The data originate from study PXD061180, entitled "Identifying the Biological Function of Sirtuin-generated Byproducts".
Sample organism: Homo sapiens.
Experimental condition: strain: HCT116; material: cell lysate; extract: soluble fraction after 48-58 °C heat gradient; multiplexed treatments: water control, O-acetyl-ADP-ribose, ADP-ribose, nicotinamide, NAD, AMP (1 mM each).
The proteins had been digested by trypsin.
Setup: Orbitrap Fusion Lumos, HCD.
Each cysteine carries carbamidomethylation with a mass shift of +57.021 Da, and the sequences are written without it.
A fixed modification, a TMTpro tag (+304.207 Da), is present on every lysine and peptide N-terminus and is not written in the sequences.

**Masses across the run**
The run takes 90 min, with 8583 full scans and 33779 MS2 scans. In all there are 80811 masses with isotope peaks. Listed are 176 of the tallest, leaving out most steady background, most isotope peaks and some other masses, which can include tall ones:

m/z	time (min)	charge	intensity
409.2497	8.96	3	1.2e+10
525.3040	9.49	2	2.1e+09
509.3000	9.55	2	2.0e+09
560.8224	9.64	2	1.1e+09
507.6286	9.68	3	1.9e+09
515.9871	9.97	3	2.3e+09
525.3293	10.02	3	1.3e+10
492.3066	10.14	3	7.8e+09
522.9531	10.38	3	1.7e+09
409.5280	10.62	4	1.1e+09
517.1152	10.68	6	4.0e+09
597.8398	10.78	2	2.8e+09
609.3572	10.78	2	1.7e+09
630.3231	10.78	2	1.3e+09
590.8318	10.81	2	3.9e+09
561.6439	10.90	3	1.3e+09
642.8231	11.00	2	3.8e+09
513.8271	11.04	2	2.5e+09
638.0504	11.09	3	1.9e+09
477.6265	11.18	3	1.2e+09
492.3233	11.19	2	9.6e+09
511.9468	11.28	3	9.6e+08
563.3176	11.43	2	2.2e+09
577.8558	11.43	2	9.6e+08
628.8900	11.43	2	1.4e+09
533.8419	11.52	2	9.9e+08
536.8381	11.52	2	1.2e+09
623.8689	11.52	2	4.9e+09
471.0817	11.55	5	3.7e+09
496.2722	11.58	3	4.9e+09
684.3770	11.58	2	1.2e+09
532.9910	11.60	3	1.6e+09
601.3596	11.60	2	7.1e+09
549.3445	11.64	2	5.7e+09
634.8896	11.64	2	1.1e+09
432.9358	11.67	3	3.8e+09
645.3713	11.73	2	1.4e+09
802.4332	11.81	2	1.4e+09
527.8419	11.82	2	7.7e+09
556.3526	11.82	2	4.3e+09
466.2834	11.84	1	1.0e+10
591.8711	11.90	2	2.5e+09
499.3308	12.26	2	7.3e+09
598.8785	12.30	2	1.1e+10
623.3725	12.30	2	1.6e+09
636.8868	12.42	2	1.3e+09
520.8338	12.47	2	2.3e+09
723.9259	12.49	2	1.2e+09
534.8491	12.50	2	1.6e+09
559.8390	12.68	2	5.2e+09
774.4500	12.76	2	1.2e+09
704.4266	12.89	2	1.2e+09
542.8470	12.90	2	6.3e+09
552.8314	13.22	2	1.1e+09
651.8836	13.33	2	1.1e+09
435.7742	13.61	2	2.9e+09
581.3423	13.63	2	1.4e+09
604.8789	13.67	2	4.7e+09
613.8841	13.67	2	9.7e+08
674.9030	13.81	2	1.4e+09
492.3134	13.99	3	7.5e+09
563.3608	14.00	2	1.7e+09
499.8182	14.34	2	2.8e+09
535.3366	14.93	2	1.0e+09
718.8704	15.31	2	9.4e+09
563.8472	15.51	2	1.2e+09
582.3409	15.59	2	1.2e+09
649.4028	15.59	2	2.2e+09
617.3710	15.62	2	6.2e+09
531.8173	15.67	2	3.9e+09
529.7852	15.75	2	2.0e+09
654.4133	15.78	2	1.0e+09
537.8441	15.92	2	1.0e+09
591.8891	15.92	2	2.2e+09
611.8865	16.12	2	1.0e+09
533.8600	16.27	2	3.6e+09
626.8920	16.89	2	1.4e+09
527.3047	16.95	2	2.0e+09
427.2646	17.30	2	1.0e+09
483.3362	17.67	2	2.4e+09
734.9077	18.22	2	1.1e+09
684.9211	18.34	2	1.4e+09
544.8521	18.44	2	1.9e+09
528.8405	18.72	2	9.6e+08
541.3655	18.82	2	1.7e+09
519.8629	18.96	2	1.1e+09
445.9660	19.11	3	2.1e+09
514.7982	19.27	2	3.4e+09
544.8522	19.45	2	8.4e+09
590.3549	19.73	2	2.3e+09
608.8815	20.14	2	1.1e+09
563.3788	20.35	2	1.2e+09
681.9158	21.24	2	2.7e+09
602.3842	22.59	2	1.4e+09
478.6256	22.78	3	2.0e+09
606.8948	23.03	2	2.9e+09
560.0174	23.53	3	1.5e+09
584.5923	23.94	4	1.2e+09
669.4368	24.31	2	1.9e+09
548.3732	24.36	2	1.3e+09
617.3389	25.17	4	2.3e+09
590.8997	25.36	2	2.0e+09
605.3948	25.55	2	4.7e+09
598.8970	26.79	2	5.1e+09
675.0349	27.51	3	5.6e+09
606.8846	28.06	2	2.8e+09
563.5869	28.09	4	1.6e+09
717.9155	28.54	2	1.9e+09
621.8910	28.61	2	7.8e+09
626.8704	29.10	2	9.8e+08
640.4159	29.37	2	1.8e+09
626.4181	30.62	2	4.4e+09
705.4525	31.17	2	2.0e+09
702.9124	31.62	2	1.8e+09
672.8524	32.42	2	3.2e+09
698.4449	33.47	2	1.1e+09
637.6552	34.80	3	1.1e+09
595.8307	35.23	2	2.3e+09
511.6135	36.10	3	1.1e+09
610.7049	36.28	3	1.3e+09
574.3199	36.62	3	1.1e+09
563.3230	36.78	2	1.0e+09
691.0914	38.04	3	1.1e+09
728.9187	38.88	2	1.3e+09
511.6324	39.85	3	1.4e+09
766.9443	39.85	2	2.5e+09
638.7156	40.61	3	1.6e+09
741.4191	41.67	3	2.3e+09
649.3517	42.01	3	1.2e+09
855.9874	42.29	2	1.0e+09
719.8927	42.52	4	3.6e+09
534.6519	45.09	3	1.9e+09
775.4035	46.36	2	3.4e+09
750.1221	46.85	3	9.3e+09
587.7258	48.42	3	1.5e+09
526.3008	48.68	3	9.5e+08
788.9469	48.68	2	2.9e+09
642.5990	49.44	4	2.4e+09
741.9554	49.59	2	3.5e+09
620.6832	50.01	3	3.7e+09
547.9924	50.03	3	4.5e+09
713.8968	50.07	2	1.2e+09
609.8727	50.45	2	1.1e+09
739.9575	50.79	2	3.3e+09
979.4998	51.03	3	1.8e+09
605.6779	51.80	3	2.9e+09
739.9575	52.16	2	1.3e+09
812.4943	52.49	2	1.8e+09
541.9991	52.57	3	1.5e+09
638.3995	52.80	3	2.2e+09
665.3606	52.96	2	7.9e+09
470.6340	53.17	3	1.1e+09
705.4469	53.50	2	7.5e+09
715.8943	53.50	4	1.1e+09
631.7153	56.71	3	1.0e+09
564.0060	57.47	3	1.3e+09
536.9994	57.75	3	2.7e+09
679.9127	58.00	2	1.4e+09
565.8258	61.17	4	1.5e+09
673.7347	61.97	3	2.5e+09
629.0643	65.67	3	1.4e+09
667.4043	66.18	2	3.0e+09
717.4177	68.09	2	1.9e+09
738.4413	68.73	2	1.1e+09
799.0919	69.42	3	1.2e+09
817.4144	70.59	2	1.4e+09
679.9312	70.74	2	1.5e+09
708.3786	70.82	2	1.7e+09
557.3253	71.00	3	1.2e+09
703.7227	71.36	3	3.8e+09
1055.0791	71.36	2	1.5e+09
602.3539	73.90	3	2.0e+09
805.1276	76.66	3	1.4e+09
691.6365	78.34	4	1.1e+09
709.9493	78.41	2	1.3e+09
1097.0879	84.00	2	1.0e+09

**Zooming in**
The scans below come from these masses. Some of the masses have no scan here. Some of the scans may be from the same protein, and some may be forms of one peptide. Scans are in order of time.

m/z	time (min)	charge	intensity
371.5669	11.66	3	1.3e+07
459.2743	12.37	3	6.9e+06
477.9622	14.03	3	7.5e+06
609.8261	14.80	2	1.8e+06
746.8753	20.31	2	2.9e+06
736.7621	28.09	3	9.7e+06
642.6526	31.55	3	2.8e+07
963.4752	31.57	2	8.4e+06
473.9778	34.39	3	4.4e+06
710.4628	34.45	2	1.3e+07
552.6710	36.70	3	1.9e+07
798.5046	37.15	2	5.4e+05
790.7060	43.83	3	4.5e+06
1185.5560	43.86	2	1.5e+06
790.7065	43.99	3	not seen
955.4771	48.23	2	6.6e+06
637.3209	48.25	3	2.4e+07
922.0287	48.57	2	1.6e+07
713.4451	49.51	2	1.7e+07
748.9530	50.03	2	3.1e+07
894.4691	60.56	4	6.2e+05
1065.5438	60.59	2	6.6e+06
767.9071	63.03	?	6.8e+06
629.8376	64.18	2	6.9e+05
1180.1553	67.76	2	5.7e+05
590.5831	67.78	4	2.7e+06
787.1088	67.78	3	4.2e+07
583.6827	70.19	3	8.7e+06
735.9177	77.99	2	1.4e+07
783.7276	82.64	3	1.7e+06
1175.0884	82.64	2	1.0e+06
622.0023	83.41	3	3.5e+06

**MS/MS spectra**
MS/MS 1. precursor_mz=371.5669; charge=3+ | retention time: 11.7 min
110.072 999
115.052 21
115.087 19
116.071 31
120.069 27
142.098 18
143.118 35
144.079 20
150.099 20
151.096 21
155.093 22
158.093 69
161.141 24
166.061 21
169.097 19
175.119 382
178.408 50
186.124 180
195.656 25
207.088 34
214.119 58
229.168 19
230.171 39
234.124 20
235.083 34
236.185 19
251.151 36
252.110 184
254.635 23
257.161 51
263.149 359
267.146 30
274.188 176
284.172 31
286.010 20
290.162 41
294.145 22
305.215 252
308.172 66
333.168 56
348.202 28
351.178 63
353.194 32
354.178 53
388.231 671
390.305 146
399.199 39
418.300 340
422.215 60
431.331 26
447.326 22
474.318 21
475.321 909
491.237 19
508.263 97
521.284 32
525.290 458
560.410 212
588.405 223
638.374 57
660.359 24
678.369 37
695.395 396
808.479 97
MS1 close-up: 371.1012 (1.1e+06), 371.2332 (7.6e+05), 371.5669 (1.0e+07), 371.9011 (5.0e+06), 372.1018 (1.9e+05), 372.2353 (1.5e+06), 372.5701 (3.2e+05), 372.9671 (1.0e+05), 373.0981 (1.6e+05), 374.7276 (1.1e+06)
Possible sequences: {"LGLHNVR": "99%"}
Source protein: Aspartate--tRNA ligase, cytoplasmic (DARS1, P14868)
Assignments: 110.072: Imm-H; 475.321: b2; 388.231: y3; 525.290: y4; 695.395: y6; 175.119: y1; 263.149: y4^2; 418.300: b1; 305.215: cleaved tag; 588.405: b3; 560.410: a3; 252.110: int HN; 186.124: int NV-28; 274.188: y2; 390.305: a1; 508.263: y4-17; 158.093: y1-17; 308.172: int GLH; 351.178: int HNV; 422.215: int GLHN; 214.119: int NV; 638.374: y5; 257.161: y2-17; 678.369: y6-17; 251.151: int LH; 348.202: y6^2; 254.635: y4-17^2; 447.326: a2

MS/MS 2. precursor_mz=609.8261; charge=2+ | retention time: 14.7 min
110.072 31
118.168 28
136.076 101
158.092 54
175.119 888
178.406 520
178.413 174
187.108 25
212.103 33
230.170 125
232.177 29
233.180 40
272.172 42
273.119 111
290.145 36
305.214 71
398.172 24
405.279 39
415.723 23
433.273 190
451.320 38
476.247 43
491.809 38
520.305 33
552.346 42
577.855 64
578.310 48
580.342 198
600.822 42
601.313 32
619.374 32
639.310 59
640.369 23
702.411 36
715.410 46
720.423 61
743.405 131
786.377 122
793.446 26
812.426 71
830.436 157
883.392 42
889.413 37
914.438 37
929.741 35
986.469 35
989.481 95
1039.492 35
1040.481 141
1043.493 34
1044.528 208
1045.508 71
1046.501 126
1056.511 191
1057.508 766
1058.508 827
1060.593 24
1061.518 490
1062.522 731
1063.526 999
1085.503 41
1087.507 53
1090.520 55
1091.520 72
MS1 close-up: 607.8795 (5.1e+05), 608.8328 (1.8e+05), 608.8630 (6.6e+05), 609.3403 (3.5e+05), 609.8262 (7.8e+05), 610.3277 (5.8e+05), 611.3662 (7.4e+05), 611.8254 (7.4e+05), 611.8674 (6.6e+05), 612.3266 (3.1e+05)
Possible sequences: {"QFYSVDR": "99%"}
Source protein: 1-phosphatidylinositol 4,5-bisphosphate phosphodiesterase gamma-1 (PLCG1, P19174)
Assignments: 175.119: y1; 1044.528: b6; 580.342: b2; 433.273: b1; 830.436: b4; 743.405: b3; 786.377: y6; 273.119: y2-17; 136.076: Imm-Y; 305.214: cleaved tag; 812.426: b4-18; 639.310: y5; 158.092: y1-17; 715.410: a3; 476.247: y4; 552.346: a2; 600.822: parent-18^2; 405.279: a1; 290.145: y2; 601.313: parent-17^2; 398.172: int FYS

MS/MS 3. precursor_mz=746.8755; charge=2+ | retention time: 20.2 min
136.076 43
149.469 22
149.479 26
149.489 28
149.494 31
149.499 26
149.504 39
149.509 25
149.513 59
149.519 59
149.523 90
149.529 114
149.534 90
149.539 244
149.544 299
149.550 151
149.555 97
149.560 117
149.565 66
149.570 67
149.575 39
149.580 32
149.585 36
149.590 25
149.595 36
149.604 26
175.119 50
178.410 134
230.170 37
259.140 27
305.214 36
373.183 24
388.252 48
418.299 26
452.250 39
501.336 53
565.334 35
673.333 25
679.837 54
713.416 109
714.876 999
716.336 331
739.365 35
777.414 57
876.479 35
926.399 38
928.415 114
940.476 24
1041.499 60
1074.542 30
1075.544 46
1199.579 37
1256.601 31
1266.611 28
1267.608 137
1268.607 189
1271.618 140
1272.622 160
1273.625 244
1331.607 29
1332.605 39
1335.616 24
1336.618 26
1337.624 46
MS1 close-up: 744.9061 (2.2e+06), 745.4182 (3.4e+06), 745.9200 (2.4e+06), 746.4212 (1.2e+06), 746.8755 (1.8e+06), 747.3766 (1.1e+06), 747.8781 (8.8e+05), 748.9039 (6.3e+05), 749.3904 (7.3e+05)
Possible sequences: {"M[Oxidation]LPDYYNTR": "99%"}
Source protein: TBC1 domain family member 9B (TBC1D9B, Q66K14) (or a close relative)
Assignments: 714.876: parent-64^2; 716.336: y5; 928.415: y7; 713.416: b4-64; 1041.499: y8; 777.414: b4; 501.336: b2-64; 175.119: y1; 136.076: Imm-Y; 452.250: b1; 1199.579: b7-18; 305.214: cleaved tag; 876.479: b5-64; 565.334: b2; 259.140: y2-17; 940.476: b5; 373.183: y3-17

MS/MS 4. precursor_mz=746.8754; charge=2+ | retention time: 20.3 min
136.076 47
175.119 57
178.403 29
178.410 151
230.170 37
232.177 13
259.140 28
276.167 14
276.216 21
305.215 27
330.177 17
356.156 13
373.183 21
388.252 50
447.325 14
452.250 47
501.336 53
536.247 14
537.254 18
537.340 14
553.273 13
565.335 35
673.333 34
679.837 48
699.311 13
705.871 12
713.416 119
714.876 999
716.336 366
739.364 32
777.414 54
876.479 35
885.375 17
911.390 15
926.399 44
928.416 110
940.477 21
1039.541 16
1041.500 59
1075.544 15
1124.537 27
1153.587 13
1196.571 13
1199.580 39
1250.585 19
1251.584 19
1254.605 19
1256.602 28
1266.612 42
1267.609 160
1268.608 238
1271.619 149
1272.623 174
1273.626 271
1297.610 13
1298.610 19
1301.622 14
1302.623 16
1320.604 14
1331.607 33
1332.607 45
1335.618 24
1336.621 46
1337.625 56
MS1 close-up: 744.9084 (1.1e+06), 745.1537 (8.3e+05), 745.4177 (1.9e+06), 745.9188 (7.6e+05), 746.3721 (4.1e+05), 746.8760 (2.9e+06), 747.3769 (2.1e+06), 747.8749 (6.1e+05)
The same precursor as scan 3 and at about the same time. Recurring here: that scan's b1, b2, b4, b5, y1, y5, y7 and y8.
Possible sequences: {"M[Oxidation]LPDYYNTR": "99%"}
Source protein: TBC1 domain family member 9B (TBC1D9B, Q66K14) (or a close relative)
Assignments: 714.876: parent-64^2; 716.336: y5; 713.416: b4-64; 928.416: y7; 1041.500: y8; 175.119: y1; 777.414: b4; 501.336: b2-64; 136.076: Imm-Y; 452.250: b1; 1199.580: b7-18; 565.335: b2; 876.479: b5-64; 259.140: y2-17; 305.215: cleaved tag; 373.183: y3-17; 940.477: b5; 1039.541: b6-64; 911.390: y7-17; 536.247: y4-17; 537.340: a2; 276.167: y2; 553.273: y4; 699.311: y5-17; 1153.587: b7-64

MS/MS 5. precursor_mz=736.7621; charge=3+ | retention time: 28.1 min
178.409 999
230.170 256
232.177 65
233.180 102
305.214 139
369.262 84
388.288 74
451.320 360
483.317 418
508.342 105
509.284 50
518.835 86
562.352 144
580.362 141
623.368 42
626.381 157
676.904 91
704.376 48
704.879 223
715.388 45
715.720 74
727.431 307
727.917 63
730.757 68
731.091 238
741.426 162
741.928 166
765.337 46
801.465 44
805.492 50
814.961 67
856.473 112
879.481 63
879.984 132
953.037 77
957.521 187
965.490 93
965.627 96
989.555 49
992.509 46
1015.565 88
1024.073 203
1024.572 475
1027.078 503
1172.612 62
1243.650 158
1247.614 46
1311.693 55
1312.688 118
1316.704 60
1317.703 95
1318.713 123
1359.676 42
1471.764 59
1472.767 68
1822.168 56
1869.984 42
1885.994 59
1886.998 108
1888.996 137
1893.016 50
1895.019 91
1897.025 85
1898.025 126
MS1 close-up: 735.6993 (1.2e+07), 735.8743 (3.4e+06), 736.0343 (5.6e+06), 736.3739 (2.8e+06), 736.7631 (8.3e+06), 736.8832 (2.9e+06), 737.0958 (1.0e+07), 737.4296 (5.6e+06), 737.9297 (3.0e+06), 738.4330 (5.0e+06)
Possible sequences: {"KIDASQTEFEK": "99%"}
Source protein: Protein transport protein Sec31A (SEC31A, O94979)
Assignments: 483.317: b3^2; 451.320: y1; 727.431: y3; 731.091: parent-17^3; 957.521: y5; 741.928: b8^2 M+1; 741.426: b8^2; 1243.650: y8; 626.381: b6^2; 562.352: b5^2; 580.362: y2; 305.214: cleaved tag; 856.473: y4; 965.627: b3; 676.904: b7^2; 518.835: b4^2; 369.262: b1^2; 730.757: parent-18^3; 1472.767: y10 M+1; 814.961: b9^2; 879.481: b10^2; 1172.612: y7; 1471.764: y10

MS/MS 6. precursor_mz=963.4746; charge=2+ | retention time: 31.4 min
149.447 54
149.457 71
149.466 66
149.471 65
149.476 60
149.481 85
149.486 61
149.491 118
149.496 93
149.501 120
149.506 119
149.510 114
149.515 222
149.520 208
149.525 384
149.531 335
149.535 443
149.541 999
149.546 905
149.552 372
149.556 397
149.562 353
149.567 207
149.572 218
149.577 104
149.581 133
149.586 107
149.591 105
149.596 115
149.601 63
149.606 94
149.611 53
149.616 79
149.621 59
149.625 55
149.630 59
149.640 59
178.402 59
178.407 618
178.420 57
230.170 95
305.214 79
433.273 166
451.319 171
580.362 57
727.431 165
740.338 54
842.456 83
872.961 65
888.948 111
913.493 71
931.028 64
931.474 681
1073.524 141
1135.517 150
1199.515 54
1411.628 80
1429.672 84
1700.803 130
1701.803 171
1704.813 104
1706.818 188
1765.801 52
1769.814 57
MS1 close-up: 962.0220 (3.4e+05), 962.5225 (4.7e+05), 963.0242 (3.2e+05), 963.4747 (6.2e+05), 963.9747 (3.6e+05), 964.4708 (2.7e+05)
Possible sequences: {"QM[Oxidation]CICADFEK": "90%"}
Source protein: Aspartate--tRNA ligase, cytoplasmic (DARS1, P14868)
Assignments: 931.474: parent-64^2; 451.319: y1; 433.273: b1; 727.431: y3; 1135.517: b7-64; 1073.524: y6; 1429.672: y9-64; 842.456: y4; 1411.628: b9-64; 305.214: cleaved tag; 913.493: y5; 580.362: y2; 1199.515: b7; 740.338: b3

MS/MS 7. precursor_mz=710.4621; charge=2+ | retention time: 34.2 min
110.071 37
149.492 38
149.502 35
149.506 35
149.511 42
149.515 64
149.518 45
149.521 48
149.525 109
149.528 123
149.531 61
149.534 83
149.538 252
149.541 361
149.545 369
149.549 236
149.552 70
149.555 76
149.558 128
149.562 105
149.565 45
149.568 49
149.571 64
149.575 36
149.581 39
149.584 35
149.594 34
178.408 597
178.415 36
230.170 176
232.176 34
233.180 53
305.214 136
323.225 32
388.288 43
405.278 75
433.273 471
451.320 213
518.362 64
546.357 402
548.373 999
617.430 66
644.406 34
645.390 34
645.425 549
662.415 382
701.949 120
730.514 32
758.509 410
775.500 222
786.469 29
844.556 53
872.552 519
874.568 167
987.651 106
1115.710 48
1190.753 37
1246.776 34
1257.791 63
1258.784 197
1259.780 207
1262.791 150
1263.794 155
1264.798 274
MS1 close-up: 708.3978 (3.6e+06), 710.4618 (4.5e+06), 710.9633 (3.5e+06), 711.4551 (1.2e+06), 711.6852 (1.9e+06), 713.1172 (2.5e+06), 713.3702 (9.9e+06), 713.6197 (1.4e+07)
Possible sequences: {"QIVINPK": "99%"}
Source protein: Coatomer subunit beta' (COPB2, P35606)
Assignments: 548.373: y2; 645.425: b3; 872.552: b5; 433.273: b1; 758.509: b4; 546.357: b2; 662.415: y3; 775.500: y4; 451.320: y1; 874.568: y5; 305.214: cleaved tag; 701.949: parent-17^2; 987.651: y6; 405.278: a1; 617.430: a3; 518.362: a2; 844.556: a5; 645.390: y3-17; 644.406: y3-18; 730.514: a4

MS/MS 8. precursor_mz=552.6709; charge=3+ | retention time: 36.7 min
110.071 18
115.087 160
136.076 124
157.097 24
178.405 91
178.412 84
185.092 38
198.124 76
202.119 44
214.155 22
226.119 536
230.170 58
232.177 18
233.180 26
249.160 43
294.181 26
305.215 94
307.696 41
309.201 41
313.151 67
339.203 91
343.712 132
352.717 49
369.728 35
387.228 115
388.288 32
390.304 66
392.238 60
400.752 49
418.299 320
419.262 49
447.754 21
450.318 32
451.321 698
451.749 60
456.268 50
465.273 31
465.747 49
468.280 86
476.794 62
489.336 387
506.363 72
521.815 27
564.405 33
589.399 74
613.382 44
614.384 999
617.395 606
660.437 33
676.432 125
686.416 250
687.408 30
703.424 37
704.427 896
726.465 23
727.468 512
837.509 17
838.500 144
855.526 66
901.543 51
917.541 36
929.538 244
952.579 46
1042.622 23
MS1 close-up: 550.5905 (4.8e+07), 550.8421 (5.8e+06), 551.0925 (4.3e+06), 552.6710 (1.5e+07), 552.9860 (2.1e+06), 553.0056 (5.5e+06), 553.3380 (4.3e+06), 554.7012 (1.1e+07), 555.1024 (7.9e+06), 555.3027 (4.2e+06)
Possible sequences: {"LAQSPQLYK": "99%"}
Source protein: Aspartate--tRNA ligase, cytoplasmic (DARS1, P14868)
Assignments: 614.384: y2; 704.427: b4; 451.321: y1; 617.395: b3; 226.119: int PQ; 727.468: y3; 489.336: b2; 418.299: b1; 686.416: b4-18; 929.538: b6; 838.500: y4-17; 676.432: a4; 136.076: Imm-Y; 305.215: cleaved tag; 339.203: int PQL; 468.280: y5-17^2; 198.124: int PQ-28; 589.399: a3; 313.151: int QSP; 855.526: y4; 390.304: a1; 476.794: y5^2; 901.543: a6; 952.579: y5; 307.696: y2^2; 185.092: int SP; 157.097: int SP-28; 1042.622: b7

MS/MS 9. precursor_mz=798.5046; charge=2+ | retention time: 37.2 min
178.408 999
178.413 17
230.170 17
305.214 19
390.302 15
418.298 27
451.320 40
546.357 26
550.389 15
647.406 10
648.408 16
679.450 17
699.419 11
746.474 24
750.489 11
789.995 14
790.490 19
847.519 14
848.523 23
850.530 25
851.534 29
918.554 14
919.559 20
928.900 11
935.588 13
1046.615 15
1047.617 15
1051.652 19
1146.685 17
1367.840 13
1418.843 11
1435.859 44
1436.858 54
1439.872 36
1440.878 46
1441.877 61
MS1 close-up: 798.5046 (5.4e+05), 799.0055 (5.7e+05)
Possible sequences: {"LQTVTAQVK": "90%"}
Source protein: HMG domain-containing protein 3 (HMGXB3, Q12766)
Assignments: 451.320: y1; 418.298: b1; 546.357: b2; 850.530: y5; 746.474: b4; 305.214: cleaved tag; 790.490: parent-17^2 M+1; 390.302: a1; 550.389: y2; 1047.617: b7 M+1; 1046.615: b7; 918.554: b6; 847.519: b5; 789.995: parent-17^2; 647.406: b3

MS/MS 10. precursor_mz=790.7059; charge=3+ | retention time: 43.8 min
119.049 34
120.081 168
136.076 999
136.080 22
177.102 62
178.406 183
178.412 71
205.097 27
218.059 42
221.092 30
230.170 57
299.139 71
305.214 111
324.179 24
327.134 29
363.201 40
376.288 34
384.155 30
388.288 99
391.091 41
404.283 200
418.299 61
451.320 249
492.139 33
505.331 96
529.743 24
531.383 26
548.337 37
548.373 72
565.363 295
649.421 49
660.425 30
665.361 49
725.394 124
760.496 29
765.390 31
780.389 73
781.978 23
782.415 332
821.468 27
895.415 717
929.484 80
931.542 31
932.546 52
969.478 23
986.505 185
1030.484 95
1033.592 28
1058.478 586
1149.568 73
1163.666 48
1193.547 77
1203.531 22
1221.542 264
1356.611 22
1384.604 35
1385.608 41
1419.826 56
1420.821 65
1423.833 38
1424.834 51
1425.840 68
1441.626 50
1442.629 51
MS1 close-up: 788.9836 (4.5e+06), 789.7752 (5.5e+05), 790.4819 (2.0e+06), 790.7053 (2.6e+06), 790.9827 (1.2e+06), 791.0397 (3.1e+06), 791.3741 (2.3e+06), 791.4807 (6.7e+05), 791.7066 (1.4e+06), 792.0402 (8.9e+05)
Possible sequences: {"VTCDDYYYGFGCNK": "99%"}
Source protein: Protein jagged-1 (JAG1, P78504)
Assignments: 136.076: Imm-Y; 895.415: b5; 1058.478: b6; 782.415: y4; 565.363: y2; 1221.542: b7; 451.320: y1; 404.283: b1; 986.505: y6; 120.081: Imm-F; 725.394: y3; 305.214: cleaved tag; 505.331: b2; 1030.484: a6; 929.484: y5; 1193.547: a7; 1149.568: y7; 780.389: b4; 299.139: int YY-28; 177.102: int GF-28; 1442.629: b9 M+1; 1441.626: b9; 665.361: b3; 218.059: int GC; 391.091: int CDD; 1385.608: b8 M+1; 363.201: y3^2; 548.337: y2-17; 1384.604: b8; 376.288: a1; 492.139: int TCDD; 765.390: y4-17; 384.155: int YYG; 221.092: int YG; 327.134: int YY; 205.097: int GF; 969.478: y6-17; 1203.531: b7-18; 1356.611: a8

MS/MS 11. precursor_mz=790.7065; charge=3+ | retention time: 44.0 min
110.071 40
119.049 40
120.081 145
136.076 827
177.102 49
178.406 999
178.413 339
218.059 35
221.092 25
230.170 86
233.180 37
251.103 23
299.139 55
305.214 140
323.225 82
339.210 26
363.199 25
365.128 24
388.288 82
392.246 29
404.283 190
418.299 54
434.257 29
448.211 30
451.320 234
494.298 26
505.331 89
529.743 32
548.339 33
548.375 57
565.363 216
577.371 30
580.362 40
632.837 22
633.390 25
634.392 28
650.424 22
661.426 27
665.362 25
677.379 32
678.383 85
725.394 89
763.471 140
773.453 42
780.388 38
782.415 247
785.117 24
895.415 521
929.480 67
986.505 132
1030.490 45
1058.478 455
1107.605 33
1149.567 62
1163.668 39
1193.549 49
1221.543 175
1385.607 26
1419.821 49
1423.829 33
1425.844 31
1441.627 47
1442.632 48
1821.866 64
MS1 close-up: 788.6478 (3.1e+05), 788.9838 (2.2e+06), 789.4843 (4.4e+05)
The same precursor as scan 10 and at about the same time. Shared peaks include that scan's y1, y2, y3, y3^2, y4, y5, y6 and y7.
Possible sequences: {"VTCDDYYYGFGCNK": "99%"}
Source protein: Protein jagged-1 (JAG1, P78504)
Assignments: 136.076: Imm-Y; 895.415: b5; 1058.478: b6; 782.415: y4; 451.320: y1; 565.363: y2; 404.283: b1; 1221.543: b7; 120.081: Imm-F; 305.214: cleaved tag; 986.505: y6; 725.394: y3; 505.331: b2; 929.480: y5; 1149.567: y7; 1193.549: a7; 1442.632: b9 M+1; 1441.627: b9; 1030.490: a6; 780.388: b4; 218.059: int GC; 548.339: y2-17; 665.362: b3; 221.092: int YG; 363.199: y3^2; 365.128: int FGC

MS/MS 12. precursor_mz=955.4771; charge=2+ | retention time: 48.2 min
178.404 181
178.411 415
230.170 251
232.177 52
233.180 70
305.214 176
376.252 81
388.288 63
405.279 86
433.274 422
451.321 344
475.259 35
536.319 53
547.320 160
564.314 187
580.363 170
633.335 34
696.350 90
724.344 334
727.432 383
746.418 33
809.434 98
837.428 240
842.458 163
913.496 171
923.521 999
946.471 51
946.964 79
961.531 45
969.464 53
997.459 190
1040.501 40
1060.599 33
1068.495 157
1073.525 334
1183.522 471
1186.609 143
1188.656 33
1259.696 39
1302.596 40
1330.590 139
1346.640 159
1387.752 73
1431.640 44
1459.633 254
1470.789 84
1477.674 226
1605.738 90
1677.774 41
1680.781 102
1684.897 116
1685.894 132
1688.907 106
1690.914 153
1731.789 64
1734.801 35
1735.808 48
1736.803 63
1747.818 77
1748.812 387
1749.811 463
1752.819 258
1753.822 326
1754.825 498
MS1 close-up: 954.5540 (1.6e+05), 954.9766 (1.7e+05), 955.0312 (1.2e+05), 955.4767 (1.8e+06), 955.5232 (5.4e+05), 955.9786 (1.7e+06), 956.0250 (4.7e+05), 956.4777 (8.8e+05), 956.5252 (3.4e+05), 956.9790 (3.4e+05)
Compared with scan 6, this peptide measures about 16.00 Da lighter. The peaks in common include scan 6's b1, y1, y2, y3, y4, y5 and y6. Moved by the same mass: that scan's b3 to 724.344, b7 to 1183.522.
Possible sequences: {"QMCICADFEK": "99%"}
Source protein: Aspartate--tRNA ligase, cytoplasmic (DARS1, P14868)
Assignments: 1183.522: b7; 433.274: b1; 727.432: y3; 451.321: y1; 1073.525: y6; 724.344: b3; 1459.633: b9; 837.428: b4; 1477.674: y9; 997.459: b5; 564.314: b2; 305.214: cleaved tag; 913.496: y5; 580.363: y2; 842.458: y4; 1346.640: y8; 1068.495: b6; 1186.609: y7; 1330.590: b8; 809.434: a4; 696.350: a3; 405.279: a1; 946.964: parent-17^2; 969.464: a5; 536.319: a2; 946.471: parent-18^2; 1431.640: a9; 1040.501: a6; 1302.596: a8

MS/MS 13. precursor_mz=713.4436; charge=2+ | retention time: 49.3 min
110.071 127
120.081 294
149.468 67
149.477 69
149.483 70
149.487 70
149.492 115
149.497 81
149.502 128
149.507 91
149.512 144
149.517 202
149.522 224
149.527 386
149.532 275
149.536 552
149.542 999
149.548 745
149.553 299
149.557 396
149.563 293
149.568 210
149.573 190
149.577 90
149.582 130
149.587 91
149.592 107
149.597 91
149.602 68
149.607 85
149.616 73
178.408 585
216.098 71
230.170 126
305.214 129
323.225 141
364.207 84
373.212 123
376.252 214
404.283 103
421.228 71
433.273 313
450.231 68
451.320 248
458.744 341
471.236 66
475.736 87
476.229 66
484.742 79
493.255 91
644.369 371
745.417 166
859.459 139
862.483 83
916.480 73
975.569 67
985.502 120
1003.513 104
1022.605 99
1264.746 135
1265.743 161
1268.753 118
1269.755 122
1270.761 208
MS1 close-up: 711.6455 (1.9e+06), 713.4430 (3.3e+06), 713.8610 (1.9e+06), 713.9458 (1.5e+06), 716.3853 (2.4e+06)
Possible sequences: {"VSLEELK": "50%", "VDLETLK": "5%"}
Different peptides fit this precursor.
Assignments under the best match: 451.320: y1; 305.214: cleaved tag; 404.283: b1; 1022.605: y6; 862.483: b5; 975.569: b6

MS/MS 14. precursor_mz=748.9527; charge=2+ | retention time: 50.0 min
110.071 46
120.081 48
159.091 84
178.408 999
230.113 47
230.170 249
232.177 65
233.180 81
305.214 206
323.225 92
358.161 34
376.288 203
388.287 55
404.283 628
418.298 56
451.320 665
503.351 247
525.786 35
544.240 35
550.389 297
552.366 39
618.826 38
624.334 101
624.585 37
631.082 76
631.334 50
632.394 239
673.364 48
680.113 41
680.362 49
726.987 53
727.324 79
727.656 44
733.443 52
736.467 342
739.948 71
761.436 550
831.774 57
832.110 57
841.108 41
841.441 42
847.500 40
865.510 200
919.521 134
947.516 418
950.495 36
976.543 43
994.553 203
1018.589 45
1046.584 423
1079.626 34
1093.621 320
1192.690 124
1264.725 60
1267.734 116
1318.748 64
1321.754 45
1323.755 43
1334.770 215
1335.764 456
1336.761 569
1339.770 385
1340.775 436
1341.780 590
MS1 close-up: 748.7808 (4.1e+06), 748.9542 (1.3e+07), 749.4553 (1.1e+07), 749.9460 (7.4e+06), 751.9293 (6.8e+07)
Possible sequences: {"VVEEWVK": "99%"}
Source protein: Coatomer subunit beta' (COPB2, P35606)
Assignments: 451.320: y1; 404.283: b1; 761.436: b4; 1046.584: b6; 947.516: b5; 736.467: y3; 1093.621: y6; 550.389: y2; 503.351: b2; 632.394: b3; 305.214: cleaved tag; 376.288: a1; 994.553: y5; 865.510: y4; 919.521: a5; 159.091: Imm-W; 739.948: parent-18^2; 733.443: a4; 1018.589: a6; 976.543: y5-18; 847.500: y4-18; 544.240: int VEEW; 358.161: int VEE

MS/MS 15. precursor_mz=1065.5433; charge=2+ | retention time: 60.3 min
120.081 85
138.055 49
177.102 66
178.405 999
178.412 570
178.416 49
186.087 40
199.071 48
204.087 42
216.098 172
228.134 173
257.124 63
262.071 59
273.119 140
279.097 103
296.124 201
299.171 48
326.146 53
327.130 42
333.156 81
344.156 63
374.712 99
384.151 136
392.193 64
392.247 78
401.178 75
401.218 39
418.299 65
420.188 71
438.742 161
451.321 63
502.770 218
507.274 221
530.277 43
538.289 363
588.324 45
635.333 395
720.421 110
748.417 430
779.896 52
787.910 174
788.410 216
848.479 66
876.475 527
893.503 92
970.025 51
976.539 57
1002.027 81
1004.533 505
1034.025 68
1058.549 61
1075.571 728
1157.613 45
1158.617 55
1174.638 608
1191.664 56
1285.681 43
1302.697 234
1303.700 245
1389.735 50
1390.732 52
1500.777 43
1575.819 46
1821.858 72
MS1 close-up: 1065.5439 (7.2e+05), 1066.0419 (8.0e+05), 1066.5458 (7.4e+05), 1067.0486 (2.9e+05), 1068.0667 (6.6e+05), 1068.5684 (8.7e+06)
Possible sequences: {"SDQLQQAVQSQGFINY": "99%"}
Source protein: Protein transport protein Sec31A (SEC31A, O94979)
Assignments: 1075.571: b7; 1174.638: b8; 876.475: b5; 1004.533: b6; 748.417: b4; 635.333: b3; 1303.700: b9 M+1; 1302.697: b9; 507.274: b2; 296.124: y2; 228.134: int VQ; 216.098: int QS; 273.119: int SQG; 720.421: a4; 279.097: y2-17; 120.081: Imm-F; 333.156: int QGF; 392.247: b1; 401.178: int QSQG; 420.188: int SQGF; 848.479: a5; 257.124: int QQ; 344.156: int QSQ; 1058.549: b7-17; 976.539: a6; 1158.617: b8-17 M+1; 326.146: int QSQ-18; 1390.732: b10 M+1; 1389.735: b10; 299.171: int QAV; 1157.613: b8-17; 1285.681: b9-17; 186.087: int QG

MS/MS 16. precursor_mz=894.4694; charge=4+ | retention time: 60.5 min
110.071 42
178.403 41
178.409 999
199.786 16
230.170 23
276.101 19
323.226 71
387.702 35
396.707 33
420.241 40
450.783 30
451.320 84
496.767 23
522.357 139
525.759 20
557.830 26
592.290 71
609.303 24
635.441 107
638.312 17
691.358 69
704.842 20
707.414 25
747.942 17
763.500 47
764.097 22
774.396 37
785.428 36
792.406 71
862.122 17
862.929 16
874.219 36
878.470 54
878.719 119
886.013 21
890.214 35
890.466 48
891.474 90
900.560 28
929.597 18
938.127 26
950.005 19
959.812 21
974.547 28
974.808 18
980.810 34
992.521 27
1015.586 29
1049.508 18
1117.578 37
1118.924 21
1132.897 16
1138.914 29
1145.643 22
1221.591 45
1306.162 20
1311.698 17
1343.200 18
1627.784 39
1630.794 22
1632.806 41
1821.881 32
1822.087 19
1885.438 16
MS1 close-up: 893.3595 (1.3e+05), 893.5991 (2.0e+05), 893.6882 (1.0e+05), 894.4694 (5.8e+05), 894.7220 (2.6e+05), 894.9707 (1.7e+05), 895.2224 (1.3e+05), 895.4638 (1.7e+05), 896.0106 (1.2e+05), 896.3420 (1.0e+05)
Possible sequences: unknown

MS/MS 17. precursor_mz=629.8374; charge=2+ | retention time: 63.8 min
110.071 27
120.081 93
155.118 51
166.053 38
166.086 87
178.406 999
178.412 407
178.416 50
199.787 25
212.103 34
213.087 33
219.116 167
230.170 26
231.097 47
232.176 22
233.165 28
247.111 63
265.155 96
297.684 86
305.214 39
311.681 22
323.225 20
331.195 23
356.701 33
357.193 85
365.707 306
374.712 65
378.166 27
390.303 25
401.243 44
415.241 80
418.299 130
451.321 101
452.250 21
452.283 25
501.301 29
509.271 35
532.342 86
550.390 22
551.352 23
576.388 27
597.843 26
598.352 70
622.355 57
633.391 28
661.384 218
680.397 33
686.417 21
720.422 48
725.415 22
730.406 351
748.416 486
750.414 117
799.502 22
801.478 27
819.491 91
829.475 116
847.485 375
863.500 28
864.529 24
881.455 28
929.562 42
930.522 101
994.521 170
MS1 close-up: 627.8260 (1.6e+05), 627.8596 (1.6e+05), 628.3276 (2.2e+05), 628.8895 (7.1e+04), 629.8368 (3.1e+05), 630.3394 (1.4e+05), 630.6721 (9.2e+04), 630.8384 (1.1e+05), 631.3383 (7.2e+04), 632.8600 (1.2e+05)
Possible sequences: {"LNESVM[Oxidation]VF": "99%"}
Source protein: E3 ubiquitin-protein ligase RAD18 (RAD18, Q9NS91)
Assignments: 748.416: b4; 847.485: b5; 730.406: b4-18; 661.384: b3; 994.521: b6; 418.299: b1; 829.475: b5-18; 930.522: b6-64; 265.155: y2; 120.081: Imm-F; 819.491: a5; 166.086: y1; 532.342: b2; 720.422: a4; 305.214: cleaved tag; 633.391: a3; 390.303: a1

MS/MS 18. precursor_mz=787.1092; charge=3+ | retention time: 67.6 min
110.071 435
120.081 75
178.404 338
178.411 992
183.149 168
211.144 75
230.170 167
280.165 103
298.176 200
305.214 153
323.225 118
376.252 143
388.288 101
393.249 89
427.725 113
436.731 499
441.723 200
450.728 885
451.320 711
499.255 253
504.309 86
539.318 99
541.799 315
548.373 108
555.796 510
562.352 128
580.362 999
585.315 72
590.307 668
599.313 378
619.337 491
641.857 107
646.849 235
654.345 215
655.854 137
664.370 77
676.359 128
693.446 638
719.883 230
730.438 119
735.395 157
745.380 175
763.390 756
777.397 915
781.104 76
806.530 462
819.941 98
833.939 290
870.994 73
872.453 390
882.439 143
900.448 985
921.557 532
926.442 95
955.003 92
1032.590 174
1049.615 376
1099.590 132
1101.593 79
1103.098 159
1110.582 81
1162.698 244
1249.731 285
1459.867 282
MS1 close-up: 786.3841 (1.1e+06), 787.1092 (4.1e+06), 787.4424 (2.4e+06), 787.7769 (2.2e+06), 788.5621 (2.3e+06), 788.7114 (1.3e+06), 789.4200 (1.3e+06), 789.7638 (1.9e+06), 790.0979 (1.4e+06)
Possible sequences: {"AQDGSHPLSLQDLIEK": "99%"}
Source protein: Protein transport protein Sec31A (SEC31A, O94979)
Assignments: 580.362: y2; 900.448: b6; 777.397: b12^2; 450.728: b6^2; 763.390: b5; 451.320: y1; 590.307: b9-18^2; 693.446: y3; 921.557: y5; 555.796: b8^2; 619.337: b3; 806.530: y4; 110.071: Imm-H; 872.453: a6; 599.313: b9^2; 1049.615: y6; 833.939: b13^2; 1249.731: y8; 1459.867: y10; 499.255: b7^2; 1162.698: y7; 646.849: b10-18^2; 719.883: b11^2; 654.345: int PLSLQD; 298.176: int PLS; 441.723: b6-18^2; 745.380: b5-18; 1032.590: y6-17; 183.149: int PL-28; 735.395: a5; 305.214: cleaved tag; 376.252: b1; 882.439: b6-18; 655.854: b10^2; 562.352: y2-18; 676.359: b4; 730.438: y10^2; 280.165: int PLS-18; 539.318: int PLSLQ; 955.003: b15^2; 504.309: b2; 1110.582: b8; 781.104: parent-18^3; 211.144: int PL; 870.994: y13^2

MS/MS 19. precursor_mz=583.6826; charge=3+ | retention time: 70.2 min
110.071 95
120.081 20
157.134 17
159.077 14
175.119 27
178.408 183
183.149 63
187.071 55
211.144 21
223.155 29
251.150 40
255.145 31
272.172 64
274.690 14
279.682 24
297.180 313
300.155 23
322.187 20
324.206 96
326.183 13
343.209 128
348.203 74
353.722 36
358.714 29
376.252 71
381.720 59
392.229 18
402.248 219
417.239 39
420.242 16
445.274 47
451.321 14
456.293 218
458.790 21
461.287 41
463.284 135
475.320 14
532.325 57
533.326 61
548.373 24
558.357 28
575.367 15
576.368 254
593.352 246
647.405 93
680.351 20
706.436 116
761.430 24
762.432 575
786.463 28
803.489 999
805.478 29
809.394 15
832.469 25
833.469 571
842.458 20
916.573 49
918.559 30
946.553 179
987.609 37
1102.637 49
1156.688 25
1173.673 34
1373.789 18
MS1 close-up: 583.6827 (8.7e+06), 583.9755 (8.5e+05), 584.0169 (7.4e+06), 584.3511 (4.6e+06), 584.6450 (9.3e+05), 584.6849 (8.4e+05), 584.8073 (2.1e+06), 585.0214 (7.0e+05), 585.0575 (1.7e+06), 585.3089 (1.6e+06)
Possible sequences: {"ASLADALPLHIAPR": "99%"}
Source protein: E3 ubiquitin-protein ligase ZNRF1 (ZNRF1, Q8ND25)
Assignments: 803.489: y7; 762.432: b5; 833.469: b6; 297.180: y5^2; 576.368: b3; 593.352: y5; 402.248: y7^2; 456.293: y4; 946.553: b7; 463.284: b2; 343.209: y3; 706.436: y6; 110.071: Imm-H; 647.405: b4; 348.203: int PLH; 376.252: b1; 272.172: y2; 183.149: int LP-28; 532.325: int PLHIA; 187.071: int AD; 916.573: y8; 1102.637: y10; 445.274: b2-18; 461.287: int LPLH; 251.150: int LH; 987.609: y9; 353.722: y6^2; 1173.673: y11; 255.145: y2-17; 918.559: a7; 805.478: a6; 223.155: int LH-28; 558.357: b3-18; 786.463: y7-17; 175.119: y1; 1156.688: b9; 548.373: a3; 300.155: int LAD; 458.790: y8^2; 211.144: int LP; 322.187: int HIA; 1373.789: y13; 159.077: int AD-28; 326.183: y3-17

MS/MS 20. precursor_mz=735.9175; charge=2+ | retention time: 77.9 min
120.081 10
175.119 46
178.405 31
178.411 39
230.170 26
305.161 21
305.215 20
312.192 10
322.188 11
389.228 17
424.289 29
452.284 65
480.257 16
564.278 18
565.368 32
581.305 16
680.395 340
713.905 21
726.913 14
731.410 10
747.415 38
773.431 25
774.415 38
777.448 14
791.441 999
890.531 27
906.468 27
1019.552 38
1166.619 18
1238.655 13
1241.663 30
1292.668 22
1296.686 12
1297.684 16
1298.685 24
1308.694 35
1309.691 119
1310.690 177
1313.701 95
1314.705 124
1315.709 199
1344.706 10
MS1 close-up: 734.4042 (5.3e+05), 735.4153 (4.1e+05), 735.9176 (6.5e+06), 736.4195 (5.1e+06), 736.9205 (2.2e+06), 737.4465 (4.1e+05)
Possible sequences: {"FLDPITGTFR": "99%"}
Source protein: Ubiquitin carboxyl-terminal hydrolase 8 (USP8, P40818)
Assignments: 791.441: y7; 680.395: b3; 452.284: b1; 175.119: y1; 1019.552: y9; 774.415: y7-17; 565.368: b2; 424.289: a1; 890.531: b5; 906.468: y8; 773.431: y7-18; 305.161: y2-17; 305.215: cleaved tag; 564.278: y5-17; 581.305: y5; 480.257: y4; 777.448: b4; 726.913: parent-18^2; 322.188: y2; 312.192: int PIT; 120.081: Imm-F

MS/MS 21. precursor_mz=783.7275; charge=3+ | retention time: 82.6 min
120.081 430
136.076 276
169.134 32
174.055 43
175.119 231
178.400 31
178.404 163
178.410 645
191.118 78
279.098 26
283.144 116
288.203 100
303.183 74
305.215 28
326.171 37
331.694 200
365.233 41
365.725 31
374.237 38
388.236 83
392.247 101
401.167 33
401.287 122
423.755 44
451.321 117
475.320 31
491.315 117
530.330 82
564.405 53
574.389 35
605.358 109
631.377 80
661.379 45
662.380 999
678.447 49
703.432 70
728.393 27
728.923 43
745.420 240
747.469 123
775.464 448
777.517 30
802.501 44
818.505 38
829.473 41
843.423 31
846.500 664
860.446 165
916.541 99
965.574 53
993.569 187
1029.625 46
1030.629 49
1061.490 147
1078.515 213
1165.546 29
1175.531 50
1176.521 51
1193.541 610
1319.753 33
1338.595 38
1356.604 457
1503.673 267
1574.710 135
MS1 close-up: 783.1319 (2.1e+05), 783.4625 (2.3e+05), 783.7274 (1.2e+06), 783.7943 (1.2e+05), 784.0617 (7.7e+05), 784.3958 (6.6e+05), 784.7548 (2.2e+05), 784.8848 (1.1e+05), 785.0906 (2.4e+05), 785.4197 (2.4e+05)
Possible sequences: {"SVNGLAFYDW[Dioxidation]DNTELIR": "90%"}
Source protein: Coatomer subunit beta' (COPB2, P35606)
Assignments: 662.380: b4; 846.500: b6; 1193.541: y9; 1356.604: y10; 775.464: b5; 120.081: Imm-F; 136.076: Imm-Y; 1503.673: y11; 745.420: y6; 175.119: y1; 1078.515: y8; 993.569: b7; 860.446: y7; 1061.490: y8-17; 1574.710: y12; 747.469: a5; 401.287: y3; 491.315: b2; 605.358: b3; 392.247: b1; 288.203: y2; 530.330: y4; 631.377: y5; 965.574: a7; 1176.521: y9-17; 1175.531: y9-18; 829.473: b6-17; 818.505: a6; 1338.595: y10-18; 843.423: y7-17; 305.215: cleaved tag; 728.393: y6-17; 279.098: int YD

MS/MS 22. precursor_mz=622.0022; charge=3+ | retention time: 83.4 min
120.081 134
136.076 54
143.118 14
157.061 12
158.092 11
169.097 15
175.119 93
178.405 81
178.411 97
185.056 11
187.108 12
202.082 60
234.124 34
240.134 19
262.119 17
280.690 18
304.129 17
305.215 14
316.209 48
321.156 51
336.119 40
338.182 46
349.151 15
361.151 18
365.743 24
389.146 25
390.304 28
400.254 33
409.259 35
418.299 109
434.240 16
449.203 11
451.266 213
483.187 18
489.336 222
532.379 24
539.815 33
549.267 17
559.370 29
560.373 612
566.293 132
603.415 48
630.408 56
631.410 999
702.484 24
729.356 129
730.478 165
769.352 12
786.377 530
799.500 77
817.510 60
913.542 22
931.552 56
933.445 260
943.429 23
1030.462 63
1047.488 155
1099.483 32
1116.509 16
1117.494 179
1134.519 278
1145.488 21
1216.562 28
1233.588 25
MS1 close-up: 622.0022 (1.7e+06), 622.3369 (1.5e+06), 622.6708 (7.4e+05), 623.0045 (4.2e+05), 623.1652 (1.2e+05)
Possible sequences: {"LAAAVSNFGYDLYR": "99%"}
Source protein: Pigment epithelium-derived factor (SERPINF1, P36955)
Assignments: 631.410: b4; 560.373: b3; 786.377: y6; 1134.519: y9; 933.445: y7; 489.336: b2; 451.266: y3; 1117.494: y9-17; 730.478: b5; 1047.488: y8; 120.081: Imm-F; 566.293: y4; 729.356: y5; 418.299: b1; 175.119: y1; 799.500: b6-18; 1030.462: y8-17; 817.510: b6; 202.082: int SN; 931.552: b7; 136.076: Imm-Y; 321.156: y2-17; 603.415: a4; 338.182: y2; 336.119: int GYD; 234.124: int NF-28; 390.304: a1; 1216.562: y10-17; 1233.588: y10; 702.484: a5; 532.379: a3; 913.542: b7-18; 483.187: int FGYD; 262.119: int NF; 549.267: y4-17; 434.240: y3-17; 1116.509: y9-18; 349.151: int SNF; 169.097: int VS-18; 305.215: cleaved tag; 187.108: int VS; 769.352: y6-17; 449.203: int GYDL; 158.092: y1-17

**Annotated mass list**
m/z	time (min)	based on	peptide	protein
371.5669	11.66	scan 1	LGLHNVR	DARS1
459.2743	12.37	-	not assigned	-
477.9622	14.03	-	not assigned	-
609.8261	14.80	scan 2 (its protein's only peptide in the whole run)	QFYSVDR	PLCG1 (rests on one peptide)
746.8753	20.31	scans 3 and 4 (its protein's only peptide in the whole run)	M[Oxidation]LPDYYNTR	TBC1D9B (or a close relative) (rests on one peptide)
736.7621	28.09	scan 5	KIDASQTEFEK	SEC31A
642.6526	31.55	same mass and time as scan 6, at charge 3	QM[Oxidation]CICADFEK	DARS1
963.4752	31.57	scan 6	QM[Oxidation]CICADFEK	DARS1
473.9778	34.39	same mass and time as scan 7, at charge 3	QIVINPK	COPB2
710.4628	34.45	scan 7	QIVINPK	COPB2
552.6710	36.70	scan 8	LAQSPQLYK	DARS1
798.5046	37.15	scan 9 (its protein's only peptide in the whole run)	LQTVTAQVK	HMGXB3 (rests on one peptide)
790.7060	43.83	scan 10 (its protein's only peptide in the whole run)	VTCDDYYYGFGCNK	JAG1 (rests on one peptide)
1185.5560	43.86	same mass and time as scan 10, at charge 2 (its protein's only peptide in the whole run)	VTCDDYYYGFGCNK	JAG1 (rests on one peptide)
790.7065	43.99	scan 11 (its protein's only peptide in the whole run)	VTCDDYYYGFGCNK	JAG1 (rests on one peptide)
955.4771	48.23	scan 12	QMCICADFEK	DARS1
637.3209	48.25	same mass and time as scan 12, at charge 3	QMCICADFEK	DARS1
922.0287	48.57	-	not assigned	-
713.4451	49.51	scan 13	VSLEELK (uncertain)	-
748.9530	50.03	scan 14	VVEEWVK	COPB2
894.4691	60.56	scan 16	not assigned	-
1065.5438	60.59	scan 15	SDQLQQAVQSQGFINY	SEC31A
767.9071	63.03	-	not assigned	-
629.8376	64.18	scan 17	LNESVM[Oxidation]VF	RAD18
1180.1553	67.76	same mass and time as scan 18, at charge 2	AQDGSHPLSLQDLIEK	SEC31A
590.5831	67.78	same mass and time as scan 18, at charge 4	AQDGSHPLSLQDLIEK	SEC31A
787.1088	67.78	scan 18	AQDGSHPLSLQDLIEK	SEC31A
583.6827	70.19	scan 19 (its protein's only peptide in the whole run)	ASLADALPLHIAPR	ZNRF1 (rests on one peptide)
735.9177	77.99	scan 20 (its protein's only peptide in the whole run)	FLDPITGTFR	USP8 (rests on one peptide)
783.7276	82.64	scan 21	SVNGLAFYDW[Dioxidation]DNTELIR	COPB2
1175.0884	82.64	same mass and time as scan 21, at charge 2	SVNGLAFYDW[Dioxidation]DNTELIR	COPB2
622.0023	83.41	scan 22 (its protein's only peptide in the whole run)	LAAAVSNFGYDLYR	SERPINF1 (rests on one peptide)

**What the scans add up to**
- Scans 1, 6, 8 and 12: 3 peptides of Aspartate--tRNA ligase, cytoplasmic (DARS1, P14868). These scans cover residues 246-264 and 481-487 of its 501 residues.
- Scans 5, 15 and 18: 3 peptides of Protein transport protein Sec31A (SEC31A, O94979). These scans cover residues 442-457, 461-471 and 708-723 of its 1220 residues.
- Scans 7, 14 and 21: 3 peptides of Coatomer subunit beta' (COPB2, P35606). These scans cover residues 147-153, 443-459 and 806-812 of its 906 residues.